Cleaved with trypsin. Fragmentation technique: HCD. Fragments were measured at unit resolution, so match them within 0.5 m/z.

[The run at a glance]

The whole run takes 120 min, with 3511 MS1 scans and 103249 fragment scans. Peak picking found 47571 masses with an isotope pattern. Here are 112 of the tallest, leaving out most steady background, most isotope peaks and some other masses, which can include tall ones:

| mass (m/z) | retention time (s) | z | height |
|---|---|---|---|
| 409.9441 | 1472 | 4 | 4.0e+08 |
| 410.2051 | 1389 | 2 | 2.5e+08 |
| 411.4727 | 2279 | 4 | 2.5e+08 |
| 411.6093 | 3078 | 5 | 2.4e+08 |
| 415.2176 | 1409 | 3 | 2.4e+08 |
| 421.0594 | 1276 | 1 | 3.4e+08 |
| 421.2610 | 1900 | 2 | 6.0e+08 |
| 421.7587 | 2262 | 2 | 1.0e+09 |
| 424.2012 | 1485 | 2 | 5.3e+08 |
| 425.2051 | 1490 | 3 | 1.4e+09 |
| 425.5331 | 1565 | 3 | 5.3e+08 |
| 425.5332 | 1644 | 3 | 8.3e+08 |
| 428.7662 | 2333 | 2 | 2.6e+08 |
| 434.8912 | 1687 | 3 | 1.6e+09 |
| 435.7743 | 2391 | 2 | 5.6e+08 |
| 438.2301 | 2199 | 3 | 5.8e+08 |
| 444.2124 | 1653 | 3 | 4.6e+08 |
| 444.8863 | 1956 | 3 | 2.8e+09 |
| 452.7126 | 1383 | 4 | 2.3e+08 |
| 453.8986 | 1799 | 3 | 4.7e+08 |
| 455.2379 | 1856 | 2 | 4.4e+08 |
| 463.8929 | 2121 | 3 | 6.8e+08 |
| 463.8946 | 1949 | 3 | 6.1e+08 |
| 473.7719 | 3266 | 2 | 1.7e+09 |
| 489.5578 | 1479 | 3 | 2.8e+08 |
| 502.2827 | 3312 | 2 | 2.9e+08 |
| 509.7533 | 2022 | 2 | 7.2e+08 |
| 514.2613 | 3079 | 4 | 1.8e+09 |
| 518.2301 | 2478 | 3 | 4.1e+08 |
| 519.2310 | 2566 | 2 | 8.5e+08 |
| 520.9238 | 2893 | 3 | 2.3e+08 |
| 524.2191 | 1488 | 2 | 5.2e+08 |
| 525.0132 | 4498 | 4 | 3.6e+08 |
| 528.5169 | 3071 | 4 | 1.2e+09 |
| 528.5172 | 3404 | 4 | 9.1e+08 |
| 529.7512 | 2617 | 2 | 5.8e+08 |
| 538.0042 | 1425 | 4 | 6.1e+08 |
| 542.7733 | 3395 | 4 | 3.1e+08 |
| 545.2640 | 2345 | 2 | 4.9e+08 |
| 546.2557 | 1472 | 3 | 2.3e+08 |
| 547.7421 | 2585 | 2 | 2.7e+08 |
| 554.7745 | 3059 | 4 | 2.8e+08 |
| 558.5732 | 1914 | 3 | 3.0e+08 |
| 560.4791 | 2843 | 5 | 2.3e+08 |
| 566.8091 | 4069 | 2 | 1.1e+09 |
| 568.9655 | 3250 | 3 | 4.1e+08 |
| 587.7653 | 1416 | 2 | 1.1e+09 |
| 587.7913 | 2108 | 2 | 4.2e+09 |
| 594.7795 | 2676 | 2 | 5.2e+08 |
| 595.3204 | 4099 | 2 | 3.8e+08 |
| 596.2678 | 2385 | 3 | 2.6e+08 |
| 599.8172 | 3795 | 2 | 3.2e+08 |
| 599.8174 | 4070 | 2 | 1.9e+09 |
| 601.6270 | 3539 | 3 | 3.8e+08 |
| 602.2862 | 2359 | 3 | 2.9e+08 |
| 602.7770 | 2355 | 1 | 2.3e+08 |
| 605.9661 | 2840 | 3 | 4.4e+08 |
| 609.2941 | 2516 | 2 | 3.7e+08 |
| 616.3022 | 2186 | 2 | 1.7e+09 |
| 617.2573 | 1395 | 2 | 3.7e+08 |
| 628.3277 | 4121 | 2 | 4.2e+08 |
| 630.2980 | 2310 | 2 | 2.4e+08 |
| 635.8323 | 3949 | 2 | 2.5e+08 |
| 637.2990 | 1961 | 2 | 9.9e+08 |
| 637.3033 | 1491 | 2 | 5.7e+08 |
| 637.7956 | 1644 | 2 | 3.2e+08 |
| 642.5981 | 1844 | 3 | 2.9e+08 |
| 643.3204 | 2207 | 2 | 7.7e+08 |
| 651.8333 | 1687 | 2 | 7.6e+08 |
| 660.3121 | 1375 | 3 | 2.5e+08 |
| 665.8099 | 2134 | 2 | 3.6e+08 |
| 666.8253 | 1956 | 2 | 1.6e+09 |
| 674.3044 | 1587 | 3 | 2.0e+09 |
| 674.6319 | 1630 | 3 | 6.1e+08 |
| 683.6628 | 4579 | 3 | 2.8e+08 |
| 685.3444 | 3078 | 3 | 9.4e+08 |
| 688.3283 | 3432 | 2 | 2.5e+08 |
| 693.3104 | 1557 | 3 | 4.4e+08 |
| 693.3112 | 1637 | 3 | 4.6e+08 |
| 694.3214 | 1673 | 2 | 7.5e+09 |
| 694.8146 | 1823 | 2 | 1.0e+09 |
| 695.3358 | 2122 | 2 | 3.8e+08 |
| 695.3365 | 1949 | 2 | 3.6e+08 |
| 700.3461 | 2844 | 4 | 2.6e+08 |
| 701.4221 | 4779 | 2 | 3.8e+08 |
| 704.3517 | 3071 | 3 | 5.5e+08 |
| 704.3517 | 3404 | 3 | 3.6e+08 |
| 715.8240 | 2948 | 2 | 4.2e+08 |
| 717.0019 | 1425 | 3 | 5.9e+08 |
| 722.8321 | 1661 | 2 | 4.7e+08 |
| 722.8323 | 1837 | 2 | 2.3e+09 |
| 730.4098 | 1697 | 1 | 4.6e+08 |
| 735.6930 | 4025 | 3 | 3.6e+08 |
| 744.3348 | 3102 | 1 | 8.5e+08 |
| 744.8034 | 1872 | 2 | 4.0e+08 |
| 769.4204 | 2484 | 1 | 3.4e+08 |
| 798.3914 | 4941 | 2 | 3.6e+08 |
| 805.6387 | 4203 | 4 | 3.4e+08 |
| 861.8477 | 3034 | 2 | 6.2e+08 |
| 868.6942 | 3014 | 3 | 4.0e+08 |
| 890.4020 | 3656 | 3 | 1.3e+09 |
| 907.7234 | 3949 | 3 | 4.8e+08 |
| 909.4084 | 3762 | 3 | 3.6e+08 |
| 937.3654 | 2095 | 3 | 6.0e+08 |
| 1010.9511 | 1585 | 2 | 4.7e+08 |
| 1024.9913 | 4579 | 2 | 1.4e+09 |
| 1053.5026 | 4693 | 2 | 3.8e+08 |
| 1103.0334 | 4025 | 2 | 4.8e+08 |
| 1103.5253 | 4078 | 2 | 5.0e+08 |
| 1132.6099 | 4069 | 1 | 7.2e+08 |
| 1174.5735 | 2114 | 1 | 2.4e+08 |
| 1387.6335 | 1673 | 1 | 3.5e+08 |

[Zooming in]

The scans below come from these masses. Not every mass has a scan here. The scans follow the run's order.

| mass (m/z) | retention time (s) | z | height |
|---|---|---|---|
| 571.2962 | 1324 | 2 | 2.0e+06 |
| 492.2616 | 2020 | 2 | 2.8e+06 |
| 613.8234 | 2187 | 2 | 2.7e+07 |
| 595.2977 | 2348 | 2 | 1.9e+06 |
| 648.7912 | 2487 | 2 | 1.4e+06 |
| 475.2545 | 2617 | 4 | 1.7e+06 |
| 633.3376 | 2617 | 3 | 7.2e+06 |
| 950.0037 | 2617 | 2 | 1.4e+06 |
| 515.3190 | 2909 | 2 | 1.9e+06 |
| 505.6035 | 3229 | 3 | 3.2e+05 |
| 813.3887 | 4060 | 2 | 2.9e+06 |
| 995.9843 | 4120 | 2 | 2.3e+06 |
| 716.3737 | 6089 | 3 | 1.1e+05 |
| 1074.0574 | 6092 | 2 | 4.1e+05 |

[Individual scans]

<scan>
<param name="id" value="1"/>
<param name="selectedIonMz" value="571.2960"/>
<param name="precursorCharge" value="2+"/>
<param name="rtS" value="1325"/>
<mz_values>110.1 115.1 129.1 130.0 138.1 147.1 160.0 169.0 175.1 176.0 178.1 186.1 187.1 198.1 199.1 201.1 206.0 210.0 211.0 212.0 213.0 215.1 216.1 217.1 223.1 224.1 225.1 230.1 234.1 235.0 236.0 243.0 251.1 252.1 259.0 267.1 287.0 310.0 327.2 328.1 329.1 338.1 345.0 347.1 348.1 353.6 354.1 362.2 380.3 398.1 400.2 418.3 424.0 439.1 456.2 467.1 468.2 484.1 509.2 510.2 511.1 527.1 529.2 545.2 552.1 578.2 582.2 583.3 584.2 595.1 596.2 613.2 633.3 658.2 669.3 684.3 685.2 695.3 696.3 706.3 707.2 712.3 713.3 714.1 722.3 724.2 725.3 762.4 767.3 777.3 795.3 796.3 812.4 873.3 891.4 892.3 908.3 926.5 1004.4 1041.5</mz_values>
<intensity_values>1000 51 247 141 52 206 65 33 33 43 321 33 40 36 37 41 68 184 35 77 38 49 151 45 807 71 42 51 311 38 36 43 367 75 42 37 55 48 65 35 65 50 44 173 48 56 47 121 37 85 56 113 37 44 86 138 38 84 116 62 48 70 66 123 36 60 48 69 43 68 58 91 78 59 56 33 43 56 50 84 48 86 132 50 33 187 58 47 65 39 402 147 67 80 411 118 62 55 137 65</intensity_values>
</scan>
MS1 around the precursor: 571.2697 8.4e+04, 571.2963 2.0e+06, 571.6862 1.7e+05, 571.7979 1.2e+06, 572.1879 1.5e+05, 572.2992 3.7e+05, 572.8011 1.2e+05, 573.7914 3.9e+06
Peak assignments: 147.1: y1 | 234.1: y2 | 347.1: y3 | 418.3: y4 | 633.3: y6 | 762.4: y7 | 891.4: y8 | 1004.4: y9 | 251.1: b2 | 509.2: b4 | 596.2: b5 | 724.2: b6 | 795.3: b7 | 908.3: b8 | 129.1: y1-H2O | 216.1: y2-H2O | 400.2: y4-H2O | 529.2: y5-NH3 | 873.3: y8-H2O | 362.2: b3-H2O | 578.2: b5-H2O | 706.3: b6-H2O | 777.3: b7-H2O | 223.1: a2 | 767.3: a7 | 725.3: b6 iso1 | 796.3: b7 iso1 | 892.3: y8 iso1
Sequence: HIEESQALSK [firm]

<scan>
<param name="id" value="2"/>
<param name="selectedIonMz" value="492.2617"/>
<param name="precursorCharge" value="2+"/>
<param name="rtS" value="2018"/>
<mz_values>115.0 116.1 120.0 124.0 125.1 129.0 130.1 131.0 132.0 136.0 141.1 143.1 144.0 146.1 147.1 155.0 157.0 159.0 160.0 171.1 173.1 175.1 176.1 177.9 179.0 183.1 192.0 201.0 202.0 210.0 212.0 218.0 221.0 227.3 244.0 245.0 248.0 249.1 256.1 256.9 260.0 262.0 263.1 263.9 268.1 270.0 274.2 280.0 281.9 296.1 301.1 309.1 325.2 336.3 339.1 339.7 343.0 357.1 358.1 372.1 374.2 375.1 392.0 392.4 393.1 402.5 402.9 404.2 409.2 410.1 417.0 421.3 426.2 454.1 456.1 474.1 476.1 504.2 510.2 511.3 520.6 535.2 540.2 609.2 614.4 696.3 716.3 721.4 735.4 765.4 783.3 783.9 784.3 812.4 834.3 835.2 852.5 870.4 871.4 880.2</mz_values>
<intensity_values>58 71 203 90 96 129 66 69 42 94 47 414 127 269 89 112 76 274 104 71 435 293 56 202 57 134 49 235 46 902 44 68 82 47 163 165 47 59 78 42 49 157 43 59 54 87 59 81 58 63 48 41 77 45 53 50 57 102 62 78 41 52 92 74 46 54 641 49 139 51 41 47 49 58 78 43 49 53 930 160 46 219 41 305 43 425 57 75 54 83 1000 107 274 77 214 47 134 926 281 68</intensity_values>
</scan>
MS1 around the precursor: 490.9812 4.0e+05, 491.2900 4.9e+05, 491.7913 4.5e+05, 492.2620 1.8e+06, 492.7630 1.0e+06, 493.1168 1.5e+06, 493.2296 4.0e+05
Peak assignments: 175.1: y1 | 262.0: y2 | 409.2: y3 | 510.2: y4 | 609.2: y5 | 696.3: y6 | 783.3: y7 | 870.4: y8 | 201.0: b2 | 375.1: b4 | 474.1: b5 | 157.0: y1-H2O | 244.0: y2-H2O | 245.0: y2-NH3 | 183.1: b2-H2O | 270.0: b3-H2O | 357.1: b4-H2O | 456.1: b5-H2O | 173.1: a2 | 260.0: a3 | 120.0: immonium F | 410.1: y3 iso1 | 511.3: y4 iso1 | 871.4: y8 iso1
Sequence: LSSSVTFSR [firm]

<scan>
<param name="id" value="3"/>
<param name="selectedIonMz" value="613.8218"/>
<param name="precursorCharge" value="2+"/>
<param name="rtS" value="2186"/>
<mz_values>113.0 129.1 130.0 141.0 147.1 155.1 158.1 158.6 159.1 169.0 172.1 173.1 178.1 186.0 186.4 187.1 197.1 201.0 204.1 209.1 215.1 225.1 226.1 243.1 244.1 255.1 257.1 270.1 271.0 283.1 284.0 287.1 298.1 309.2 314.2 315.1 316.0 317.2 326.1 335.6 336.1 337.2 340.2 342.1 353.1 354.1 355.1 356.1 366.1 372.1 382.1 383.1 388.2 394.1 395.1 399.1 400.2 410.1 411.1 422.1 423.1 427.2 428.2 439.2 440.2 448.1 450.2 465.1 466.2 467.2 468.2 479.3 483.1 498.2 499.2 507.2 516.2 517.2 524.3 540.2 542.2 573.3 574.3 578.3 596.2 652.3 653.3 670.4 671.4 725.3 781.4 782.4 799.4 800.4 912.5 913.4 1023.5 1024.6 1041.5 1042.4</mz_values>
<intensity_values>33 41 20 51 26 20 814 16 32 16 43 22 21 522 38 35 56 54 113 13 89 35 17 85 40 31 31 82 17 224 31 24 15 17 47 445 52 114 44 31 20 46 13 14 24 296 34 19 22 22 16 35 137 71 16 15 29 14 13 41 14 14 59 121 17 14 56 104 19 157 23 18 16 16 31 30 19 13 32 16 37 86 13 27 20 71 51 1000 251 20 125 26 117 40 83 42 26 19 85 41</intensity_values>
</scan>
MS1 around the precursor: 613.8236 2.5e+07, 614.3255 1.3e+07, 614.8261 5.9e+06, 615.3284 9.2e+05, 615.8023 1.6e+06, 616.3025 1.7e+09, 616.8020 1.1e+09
Peak assignments: 147.1: y1 | 204.1: y2 | 317.2: y3 | 388.2: y4 | 573.3: y6 | 670.4: y7 | 799.4: y8 | 912.5: y9 | 1041.5: y10 | 186.0: b2 | 315.1: b3 | 428.2: b4 | 129.1: y1-H2O | 499.2: y5-NH3 | 652.3: y7-H2O | 781.4: y8-H2O | 158.1: a2 | 287.1: a3 | 574.3: y6 iso1 | 671.4: y7 iso1 | 800.4: y8 iso1 | 913.4: y9 iso1 | 1042.4: y10 iso1
Sequence: (+57.02)-GAELEPGQALGK [fair]

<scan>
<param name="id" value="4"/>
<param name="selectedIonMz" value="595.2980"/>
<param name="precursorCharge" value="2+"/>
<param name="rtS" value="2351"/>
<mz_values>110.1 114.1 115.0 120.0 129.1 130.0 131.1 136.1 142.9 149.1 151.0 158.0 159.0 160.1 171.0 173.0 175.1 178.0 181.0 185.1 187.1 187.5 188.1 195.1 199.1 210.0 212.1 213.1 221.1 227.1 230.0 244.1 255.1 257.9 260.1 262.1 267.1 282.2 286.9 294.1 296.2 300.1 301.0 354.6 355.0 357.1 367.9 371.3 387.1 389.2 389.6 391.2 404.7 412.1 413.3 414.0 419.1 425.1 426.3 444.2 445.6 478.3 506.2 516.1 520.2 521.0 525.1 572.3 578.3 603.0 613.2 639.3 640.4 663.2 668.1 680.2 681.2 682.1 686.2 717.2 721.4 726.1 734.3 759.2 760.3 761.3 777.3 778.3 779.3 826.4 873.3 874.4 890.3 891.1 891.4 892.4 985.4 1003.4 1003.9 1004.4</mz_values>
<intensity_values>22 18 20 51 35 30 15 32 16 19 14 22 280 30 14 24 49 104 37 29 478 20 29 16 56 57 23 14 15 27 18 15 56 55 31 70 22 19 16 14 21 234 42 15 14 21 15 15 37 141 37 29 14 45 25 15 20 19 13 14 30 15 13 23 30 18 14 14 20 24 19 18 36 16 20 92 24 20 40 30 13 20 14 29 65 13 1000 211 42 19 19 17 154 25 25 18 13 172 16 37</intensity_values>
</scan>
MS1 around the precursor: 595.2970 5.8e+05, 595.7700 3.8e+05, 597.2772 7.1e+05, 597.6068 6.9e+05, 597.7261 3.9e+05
Peak assignments: 175.1: y1 | 262.1: y2 | 391.2: y3 | 520.2: y4 | 680.2: y5 | 777.3: y6 | 389.2: y6²⁺ | 890.3: y7 | 445.6: y7²⁺ | 1003.4: y8 | 187.1: b2 | 300.1: b3 | 158.0: y1-NH3 | 759.2: y6-H2O | 760.3: y6-NH3 | 159.0: a2 | 681.2: y5 iso1 | 761.3: y6-NH3 iso1 | 778.3: y6 iso1
Sequence: SVLLPC(+57.02)EESR [firm]

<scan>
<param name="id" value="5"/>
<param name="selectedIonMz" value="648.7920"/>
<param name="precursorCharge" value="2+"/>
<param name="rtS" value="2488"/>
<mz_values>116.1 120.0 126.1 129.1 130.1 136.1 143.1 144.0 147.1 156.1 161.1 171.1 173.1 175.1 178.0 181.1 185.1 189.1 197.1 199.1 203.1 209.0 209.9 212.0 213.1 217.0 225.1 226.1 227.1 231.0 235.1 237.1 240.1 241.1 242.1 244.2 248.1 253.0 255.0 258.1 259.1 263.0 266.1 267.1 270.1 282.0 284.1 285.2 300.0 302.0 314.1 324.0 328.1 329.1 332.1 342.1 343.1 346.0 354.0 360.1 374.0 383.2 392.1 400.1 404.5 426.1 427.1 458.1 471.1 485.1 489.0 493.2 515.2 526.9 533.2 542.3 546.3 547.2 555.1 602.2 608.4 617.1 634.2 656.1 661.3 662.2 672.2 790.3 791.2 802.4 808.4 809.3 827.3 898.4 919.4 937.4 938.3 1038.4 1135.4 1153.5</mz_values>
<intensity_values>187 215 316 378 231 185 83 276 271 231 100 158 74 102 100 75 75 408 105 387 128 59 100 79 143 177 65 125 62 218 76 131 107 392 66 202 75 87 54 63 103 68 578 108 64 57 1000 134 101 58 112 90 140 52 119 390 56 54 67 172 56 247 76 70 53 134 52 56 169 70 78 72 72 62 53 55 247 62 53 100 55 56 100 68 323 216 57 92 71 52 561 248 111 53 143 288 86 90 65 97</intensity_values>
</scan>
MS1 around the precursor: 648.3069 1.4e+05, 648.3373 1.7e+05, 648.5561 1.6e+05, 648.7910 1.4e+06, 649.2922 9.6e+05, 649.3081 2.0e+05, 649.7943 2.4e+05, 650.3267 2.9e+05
Peak assignments: 147.1: y1 | 284.1: y2 | 383.2: y3 | 546.3: y4 | 661.3: y5 | 808.4: y6 | 937.4: y7 | 1038.4: y8 | 1153.5: y9 | 144.0: b1 | 259.1: b2 | 360.1: b3 | 129.1: y1-H2O | 266.1: y2-H2O | 790.3: y6-H2O | 919.4: y7-H2O | 1135.4: y9-H2O | 241.1: b2-H2O | 342.1: b3-H2O | 471.1: b4-H2O | 116.1: a1 | 231.0: a2 | 332.1: a3 | 120.0: immonium F | 136.1: immonium Y | 547.2: y4 iso1 | 809.3: y6 iso1 | 938.3: y7 iso1
Sequence: (+42.01)-TDTEFDYVHK [firm]

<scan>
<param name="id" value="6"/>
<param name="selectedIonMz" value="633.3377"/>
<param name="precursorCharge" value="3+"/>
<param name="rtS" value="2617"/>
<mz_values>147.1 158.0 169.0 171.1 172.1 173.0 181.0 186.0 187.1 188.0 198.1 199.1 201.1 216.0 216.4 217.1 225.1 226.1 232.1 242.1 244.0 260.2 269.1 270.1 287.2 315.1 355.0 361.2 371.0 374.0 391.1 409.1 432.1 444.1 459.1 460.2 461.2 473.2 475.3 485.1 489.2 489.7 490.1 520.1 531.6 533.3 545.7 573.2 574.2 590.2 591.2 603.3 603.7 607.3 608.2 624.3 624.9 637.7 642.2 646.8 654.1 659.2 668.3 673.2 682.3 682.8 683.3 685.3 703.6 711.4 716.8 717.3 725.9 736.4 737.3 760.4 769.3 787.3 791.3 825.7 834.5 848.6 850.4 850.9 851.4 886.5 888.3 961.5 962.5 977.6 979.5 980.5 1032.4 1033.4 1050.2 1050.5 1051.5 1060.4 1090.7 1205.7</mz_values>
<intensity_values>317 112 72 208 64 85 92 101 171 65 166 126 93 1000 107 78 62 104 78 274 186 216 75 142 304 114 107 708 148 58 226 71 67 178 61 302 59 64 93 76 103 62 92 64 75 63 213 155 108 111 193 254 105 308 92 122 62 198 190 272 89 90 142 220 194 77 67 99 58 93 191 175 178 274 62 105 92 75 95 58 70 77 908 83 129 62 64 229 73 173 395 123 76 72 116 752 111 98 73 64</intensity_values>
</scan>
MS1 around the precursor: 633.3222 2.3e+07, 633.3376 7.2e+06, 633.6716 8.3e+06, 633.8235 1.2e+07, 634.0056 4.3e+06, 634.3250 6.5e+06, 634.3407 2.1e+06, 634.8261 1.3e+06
Peak assignments: 232.1: y2 | 361.2: y3 | 1050.5: y10 | 637.7: y12²⁺ | 242.1: b2 | 624.3: b5 | 711.4: b6 | 848.6: b7 | 977.6: b8 | 489.2: b8²⁺ | 1090.7: b9 | 1205.7: b10 | 603.3: b10²⁺ | 646.8: b11²⁺ | 682.3: b12²⁺ | 725.9: b13²⁺ | 769.3: b14²⁺ | 1032.4: y10-H2O | 225.1: b2-NH3 | 1051.5: y10 iso1
Sequence: LKIRISHELDSASSEVN [firm]

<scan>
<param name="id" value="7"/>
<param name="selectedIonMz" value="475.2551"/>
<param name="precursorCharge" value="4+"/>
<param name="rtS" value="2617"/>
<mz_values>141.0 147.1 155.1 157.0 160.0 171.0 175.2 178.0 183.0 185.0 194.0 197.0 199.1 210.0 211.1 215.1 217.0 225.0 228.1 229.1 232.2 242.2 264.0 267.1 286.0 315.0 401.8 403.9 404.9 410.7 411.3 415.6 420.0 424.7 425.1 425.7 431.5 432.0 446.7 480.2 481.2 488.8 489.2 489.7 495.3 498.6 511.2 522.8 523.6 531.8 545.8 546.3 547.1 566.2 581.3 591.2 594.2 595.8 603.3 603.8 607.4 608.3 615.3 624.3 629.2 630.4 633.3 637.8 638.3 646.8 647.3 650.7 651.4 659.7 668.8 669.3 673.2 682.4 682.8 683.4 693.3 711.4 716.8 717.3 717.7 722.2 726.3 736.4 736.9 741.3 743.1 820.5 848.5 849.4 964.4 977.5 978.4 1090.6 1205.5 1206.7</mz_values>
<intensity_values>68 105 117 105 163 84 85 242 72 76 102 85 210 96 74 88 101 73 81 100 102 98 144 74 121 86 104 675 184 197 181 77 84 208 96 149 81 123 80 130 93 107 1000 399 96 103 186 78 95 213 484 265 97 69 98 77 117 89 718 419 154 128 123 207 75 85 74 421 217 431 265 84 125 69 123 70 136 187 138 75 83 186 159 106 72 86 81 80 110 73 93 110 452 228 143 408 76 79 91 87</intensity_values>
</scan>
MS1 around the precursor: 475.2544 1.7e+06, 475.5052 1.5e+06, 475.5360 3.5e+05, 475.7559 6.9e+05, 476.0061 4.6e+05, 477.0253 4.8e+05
Same neutral mass as scan 6, in a different charge state and at about the same time. Shared peaks include that scan's b9, b10, b10²⁺, b11²⁺, b12²⁺, b13²⁺, y2 and y12²⁺.
Peak assignments: 232.2: y2 | 693.3: y7 | 637.8: y12²⁺ | 242.2: b2 | 178.0: b3²⁺ | 511.2: b4 | 624.3: b5 | 711.4: b6 | 848.5: b7 | 424.7: b7²⁺ | 977.5: b8 | 489.2: b8²⁺ | 1090.6: b9 | 545.8: b9²⁺ | 1205.5: b10 | 603.3: b10²⁺ | 646.8: b11²⁺ | 682.4: b12²⁺ | 726.3: b13²⁺ | 225.0: b2-NH3 | 607.4: b5-NH3 | 480.2: b8-H2O²⁺ | 820.5: a7 or y15-NH3²⁺ | 849.4: b7 iso1 | 978.4: b8 iso1 | 1206.7: b10 iso1
Sequence: LKIRISHELDSASSEVN [firm]

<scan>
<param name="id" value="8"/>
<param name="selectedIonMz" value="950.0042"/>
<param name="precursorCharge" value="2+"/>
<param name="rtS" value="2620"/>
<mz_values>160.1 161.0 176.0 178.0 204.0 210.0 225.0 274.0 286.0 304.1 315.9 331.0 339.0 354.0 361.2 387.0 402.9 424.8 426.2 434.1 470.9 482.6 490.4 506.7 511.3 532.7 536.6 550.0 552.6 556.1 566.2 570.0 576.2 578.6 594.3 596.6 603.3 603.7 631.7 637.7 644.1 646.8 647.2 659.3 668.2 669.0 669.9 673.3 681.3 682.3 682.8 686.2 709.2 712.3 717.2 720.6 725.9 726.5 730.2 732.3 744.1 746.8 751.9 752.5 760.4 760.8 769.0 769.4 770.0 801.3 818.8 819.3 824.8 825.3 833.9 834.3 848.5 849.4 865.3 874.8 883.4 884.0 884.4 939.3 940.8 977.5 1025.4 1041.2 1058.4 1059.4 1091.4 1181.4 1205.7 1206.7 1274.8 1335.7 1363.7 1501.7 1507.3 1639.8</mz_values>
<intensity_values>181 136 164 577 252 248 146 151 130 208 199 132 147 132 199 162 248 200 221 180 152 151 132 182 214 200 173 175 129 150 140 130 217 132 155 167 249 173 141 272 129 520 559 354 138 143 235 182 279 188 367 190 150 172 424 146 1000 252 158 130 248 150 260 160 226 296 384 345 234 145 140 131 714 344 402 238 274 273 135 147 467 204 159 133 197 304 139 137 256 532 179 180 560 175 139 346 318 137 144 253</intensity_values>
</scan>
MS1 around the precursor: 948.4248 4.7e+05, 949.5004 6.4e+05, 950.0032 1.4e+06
Peak assignments: 361.2: y3 | 511.3: b4 | 848.5: b7 | 977.5: b8 | 1205.7: b10 | 646.8: b11²⁺ | 1363.7: b12 | 725.9: b13²⁺ | 769.4: b14²⁺ | 833.9: b15²⁺ | 883.4: b16²⁺ | 225.0: b2-NH3 | 1274.8: b11-H2O or y12 | 1206.7: b10 iso1
Sequence: LKIRISHELDSASSEVN with an M+1 precursor [firm]

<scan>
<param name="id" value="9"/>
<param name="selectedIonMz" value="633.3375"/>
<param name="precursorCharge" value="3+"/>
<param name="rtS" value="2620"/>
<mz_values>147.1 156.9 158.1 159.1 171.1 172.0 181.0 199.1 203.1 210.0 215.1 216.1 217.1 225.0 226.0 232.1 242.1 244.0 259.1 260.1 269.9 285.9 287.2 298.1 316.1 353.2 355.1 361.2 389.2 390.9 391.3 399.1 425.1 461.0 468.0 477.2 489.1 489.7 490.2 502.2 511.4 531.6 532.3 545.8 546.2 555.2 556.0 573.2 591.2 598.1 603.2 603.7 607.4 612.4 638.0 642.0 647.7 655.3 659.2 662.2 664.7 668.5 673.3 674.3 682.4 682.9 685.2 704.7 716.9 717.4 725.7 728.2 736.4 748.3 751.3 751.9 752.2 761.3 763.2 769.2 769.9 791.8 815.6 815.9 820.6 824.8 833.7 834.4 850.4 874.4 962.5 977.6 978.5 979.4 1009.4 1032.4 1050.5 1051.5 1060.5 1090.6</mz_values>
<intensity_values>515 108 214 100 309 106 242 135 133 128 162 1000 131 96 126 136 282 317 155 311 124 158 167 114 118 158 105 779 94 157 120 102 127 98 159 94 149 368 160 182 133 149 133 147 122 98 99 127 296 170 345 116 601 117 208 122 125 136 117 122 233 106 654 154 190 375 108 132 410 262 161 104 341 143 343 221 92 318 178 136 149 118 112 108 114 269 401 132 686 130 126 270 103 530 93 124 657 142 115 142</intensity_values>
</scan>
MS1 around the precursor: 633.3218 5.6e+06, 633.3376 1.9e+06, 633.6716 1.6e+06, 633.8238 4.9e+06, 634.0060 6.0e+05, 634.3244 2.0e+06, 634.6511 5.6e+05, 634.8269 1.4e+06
The same precursor as scan 6 and at about the same time. The peaks in common include that scan's b8, b8²⁺, b9, b10²⁺, b12²⁺, y2, y3 and y10.
Peak assignments: 232.1: y2 | 361.2: y3 | 1050.5: y10 | 242.1: b2 | 511.4: b4 | 977.6: b8 | 489.7: b8²⁺ | 1090.6: b9 | 545.8: b9²⁺ | 603.2: b10²⁺ | 682.4: b12²⁺ | 833.7: b15²⁺ | 607.4: b5-NH3 | 638.0: y12²⁺ or b11-H2O²⁺ | 978.5: b8 iso1 | 1051.5: y10 iso1
Sequence: LKIRISHELDSASSEVN [firm]

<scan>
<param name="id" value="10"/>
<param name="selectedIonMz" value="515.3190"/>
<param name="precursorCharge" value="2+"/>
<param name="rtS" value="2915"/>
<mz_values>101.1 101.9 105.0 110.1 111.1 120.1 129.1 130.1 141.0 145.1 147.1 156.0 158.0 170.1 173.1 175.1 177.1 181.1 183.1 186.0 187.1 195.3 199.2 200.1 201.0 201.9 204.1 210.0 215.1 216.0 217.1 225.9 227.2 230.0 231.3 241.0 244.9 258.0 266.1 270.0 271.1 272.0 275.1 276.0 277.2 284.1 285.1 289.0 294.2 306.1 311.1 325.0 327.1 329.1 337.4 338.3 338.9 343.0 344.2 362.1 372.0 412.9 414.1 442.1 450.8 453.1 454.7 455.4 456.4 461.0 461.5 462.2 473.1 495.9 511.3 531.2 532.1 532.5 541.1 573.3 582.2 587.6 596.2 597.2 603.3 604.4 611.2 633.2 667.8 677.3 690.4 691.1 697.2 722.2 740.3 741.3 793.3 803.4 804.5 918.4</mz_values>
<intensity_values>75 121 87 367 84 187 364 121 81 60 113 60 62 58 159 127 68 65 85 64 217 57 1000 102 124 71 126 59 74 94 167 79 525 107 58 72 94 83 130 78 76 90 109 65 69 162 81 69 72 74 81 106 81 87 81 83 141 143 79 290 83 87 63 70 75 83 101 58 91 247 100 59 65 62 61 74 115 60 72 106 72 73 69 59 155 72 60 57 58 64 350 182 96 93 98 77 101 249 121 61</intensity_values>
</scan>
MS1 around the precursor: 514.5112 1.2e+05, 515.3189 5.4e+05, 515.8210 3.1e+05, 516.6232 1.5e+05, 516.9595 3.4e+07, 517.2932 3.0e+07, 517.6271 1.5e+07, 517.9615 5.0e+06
Peak assignments: 147.1: y1 | 204.1: y2 | 275.1: y3 | 362.1: y4 | 603.3: y7 | 690.4: y8 | 803.4: y9 | 227.2: b2 | 129.1: y1-H2O | 187.1: y2-NH3 | 199.2: a2 | 604.4: y7 iso1 | 804.5: y9 iso1
Sequence: LLLSAAVSAGK [firm]

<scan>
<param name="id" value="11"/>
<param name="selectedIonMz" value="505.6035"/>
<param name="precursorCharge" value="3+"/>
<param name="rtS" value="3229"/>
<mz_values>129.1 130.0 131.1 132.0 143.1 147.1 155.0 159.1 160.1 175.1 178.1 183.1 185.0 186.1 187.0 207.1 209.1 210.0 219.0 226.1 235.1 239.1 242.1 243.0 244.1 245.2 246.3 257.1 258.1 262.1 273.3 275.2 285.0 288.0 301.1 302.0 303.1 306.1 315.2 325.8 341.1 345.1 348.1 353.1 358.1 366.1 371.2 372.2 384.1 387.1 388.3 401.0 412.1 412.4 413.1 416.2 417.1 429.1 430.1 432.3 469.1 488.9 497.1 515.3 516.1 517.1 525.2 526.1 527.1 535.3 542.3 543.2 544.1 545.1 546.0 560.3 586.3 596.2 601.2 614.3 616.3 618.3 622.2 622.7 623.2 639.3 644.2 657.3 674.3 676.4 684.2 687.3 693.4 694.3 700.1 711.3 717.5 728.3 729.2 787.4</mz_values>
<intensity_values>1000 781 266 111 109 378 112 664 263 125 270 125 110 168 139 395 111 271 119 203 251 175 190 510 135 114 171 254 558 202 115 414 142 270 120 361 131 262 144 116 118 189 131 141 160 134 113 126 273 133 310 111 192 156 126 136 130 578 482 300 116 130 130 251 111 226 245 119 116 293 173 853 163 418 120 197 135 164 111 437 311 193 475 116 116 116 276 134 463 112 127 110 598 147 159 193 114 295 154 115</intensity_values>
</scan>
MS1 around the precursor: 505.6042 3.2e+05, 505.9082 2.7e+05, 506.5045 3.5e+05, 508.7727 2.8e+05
Peak assignments: 147.1: y1 | 432.3: y3 | 560.3: y4 | 674.3: y5 | 787.4: y6 | 186.1: b2 | 315.2: b3 | 614.3: b6 | 728.3: b7 | 129.1: y1-H2O | 525.2: b5-H2O | 542.3: b10²⁺ or y4-H2O | 543.2: b5 or y9²⁺ | 159.1: immonium W | 729.2: b7 iso1
Sequence: KGEDLANINQWVK [firm]

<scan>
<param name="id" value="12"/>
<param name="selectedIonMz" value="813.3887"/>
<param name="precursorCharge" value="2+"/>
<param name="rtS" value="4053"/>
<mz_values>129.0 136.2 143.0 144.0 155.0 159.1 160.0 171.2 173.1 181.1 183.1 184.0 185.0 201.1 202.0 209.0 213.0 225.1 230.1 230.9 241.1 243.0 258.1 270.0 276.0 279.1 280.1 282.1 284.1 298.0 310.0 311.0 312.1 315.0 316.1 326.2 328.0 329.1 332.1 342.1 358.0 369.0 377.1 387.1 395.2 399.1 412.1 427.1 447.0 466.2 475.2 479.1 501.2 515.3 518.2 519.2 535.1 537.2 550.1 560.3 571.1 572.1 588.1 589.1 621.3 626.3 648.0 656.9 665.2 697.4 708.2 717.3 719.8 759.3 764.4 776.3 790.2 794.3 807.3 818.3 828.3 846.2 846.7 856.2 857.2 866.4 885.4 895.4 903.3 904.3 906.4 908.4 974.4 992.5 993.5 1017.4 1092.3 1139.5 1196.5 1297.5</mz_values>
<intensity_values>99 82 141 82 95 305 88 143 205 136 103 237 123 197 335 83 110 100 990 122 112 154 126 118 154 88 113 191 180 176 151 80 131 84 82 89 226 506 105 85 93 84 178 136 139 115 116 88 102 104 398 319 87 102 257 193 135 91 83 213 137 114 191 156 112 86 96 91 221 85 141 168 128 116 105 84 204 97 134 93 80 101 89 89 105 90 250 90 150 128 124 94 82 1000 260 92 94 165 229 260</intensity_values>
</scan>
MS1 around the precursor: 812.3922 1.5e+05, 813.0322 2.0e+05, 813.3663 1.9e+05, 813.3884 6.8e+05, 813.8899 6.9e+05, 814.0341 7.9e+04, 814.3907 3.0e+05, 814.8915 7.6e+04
Peak assignments: 276.0: y2 | 518.2: y4 | 665.2: y5 | 794.3: y6 | 895.4: y7 | 992.5: y8 | 1139.5: y9 | 1196.5: y10 | 1297.5: y11 | 230.1: b2 | 329.1: b3 | 129.0: y1-H2O | 258.1: y2-H2O | 387.1: y3-H2O | 501.2: y4-NH3 | 776.3: y6-H2O | 974.4: y8-H2O | 213.0: b2-NH3 | 312.1: b3-NH3 | 412.1: b4-H2O | 202.0: a2 | 993.5: y8 iso1
Sequence: NDVTGFPTEFLEEK [firm]

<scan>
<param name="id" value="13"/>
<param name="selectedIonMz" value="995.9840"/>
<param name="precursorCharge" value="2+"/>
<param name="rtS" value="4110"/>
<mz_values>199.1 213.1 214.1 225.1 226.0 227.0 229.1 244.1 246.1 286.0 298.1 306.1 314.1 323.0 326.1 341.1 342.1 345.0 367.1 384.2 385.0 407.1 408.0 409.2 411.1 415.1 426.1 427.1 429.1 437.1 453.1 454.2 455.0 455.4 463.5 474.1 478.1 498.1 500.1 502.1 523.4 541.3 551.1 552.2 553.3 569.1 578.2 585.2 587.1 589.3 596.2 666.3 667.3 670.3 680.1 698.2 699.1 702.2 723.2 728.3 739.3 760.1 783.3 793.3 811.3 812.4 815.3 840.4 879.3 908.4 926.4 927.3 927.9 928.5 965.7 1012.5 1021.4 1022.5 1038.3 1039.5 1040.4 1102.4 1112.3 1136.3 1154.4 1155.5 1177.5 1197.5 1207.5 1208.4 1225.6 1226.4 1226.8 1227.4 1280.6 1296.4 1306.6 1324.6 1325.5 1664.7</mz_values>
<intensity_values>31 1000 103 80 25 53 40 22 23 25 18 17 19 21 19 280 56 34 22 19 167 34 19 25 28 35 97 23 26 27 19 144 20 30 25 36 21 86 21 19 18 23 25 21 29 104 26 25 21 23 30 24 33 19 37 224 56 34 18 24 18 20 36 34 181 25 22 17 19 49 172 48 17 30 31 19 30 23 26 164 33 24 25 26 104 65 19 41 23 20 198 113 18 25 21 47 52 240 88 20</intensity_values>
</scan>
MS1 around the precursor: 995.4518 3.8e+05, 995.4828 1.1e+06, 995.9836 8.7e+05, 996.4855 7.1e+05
Peak assignments: 213.1: y2 | 326.1: y3 | 666.3: y6 | 225.1: b2 | 385.0: b3 | 498.1: b4 | 698.2: b6 | 1040.4: b9 | 1325.5: b12 | 367.1: b3-H2O | 541.3: a5 | 569.1: b5 or y5 | 699.1: b6 iso1
Sequence: SHC(+57.02)IAEVDKDAVPENLPP [firm]

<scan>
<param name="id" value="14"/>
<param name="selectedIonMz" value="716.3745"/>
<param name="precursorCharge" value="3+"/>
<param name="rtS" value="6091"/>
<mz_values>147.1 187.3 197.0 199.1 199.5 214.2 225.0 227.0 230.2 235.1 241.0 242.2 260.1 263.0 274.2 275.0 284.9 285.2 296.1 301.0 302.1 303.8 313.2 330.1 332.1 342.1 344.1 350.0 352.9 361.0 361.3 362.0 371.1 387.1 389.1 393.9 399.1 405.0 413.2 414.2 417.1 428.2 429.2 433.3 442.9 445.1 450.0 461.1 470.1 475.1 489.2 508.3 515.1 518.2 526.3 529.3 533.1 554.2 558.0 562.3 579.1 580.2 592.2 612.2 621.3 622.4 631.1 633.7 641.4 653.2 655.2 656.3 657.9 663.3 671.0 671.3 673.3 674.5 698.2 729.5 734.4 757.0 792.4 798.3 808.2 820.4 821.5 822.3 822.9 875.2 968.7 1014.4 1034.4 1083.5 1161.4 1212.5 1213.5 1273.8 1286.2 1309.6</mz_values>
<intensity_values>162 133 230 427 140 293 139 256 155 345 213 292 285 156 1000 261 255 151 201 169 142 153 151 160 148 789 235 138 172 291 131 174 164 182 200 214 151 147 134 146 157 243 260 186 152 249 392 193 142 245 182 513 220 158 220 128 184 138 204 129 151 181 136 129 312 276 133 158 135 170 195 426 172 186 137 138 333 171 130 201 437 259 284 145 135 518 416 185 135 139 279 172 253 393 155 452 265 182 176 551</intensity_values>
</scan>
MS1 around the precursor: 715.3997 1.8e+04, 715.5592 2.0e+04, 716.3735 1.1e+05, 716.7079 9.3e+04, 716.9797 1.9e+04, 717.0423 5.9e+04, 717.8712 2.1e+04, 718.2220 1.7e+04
Peak assignments: 147.1: y1 | 260.1: y2 | 508.3: y4 | 621.3: y5 | 734.4: y6 | 1083.5: y9 | 1212.5: y10 | 1309.6: y11 | 389.1: b3 | 820.4: b15²⁺ | 344.1: y3-NH3 | 225.0: b2-NH3 | 673.3: b7-H2O | 1161.4: b11-H2O | 242.2: b2 or y2-H2O | 674.5: b7-H2O iso1 | 1213.5: y10 iso1
Sequence: QLFSGGTFPEDFSILFTIK [firm]

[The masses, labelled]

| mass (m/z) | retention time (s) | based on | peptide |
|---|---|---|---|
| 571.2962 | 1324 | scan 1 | HIEESQALSK |
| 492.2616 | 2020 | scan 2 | LSSSVTFSR |
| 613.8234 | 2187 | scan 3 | (+57.02)-GAELEPGQALGK (uncertain) |
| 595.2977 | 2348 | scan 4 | SVLLPC(+57.02)EESR |
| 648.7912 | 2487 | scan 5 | (+42.01)-TDTEFDYVHK |
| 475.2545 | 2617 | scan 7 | LKIRISHELDSASSEVN |
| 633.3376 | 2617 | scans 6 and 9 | LKIRISHELDSASSEVN |
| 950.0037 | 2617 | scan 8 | LKIRISHELDSASSEVN with an M+1 precursor |
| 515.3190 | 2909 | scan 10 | LLLSAAVSAGK |
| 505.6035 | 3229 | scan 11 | KGEDLANINQWVK |
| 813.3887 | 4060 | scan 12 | NDVTGFPTEFLEEK |
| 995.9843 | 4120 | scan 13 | SHC(+57.02)IAEVDKDAVPENLPP |
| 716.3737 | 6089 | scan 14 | QLFSGGTFPEDFSILFTIK |
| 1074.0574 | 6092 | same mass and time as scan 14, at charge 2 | QLFSGGTFPEDFSILFTIK |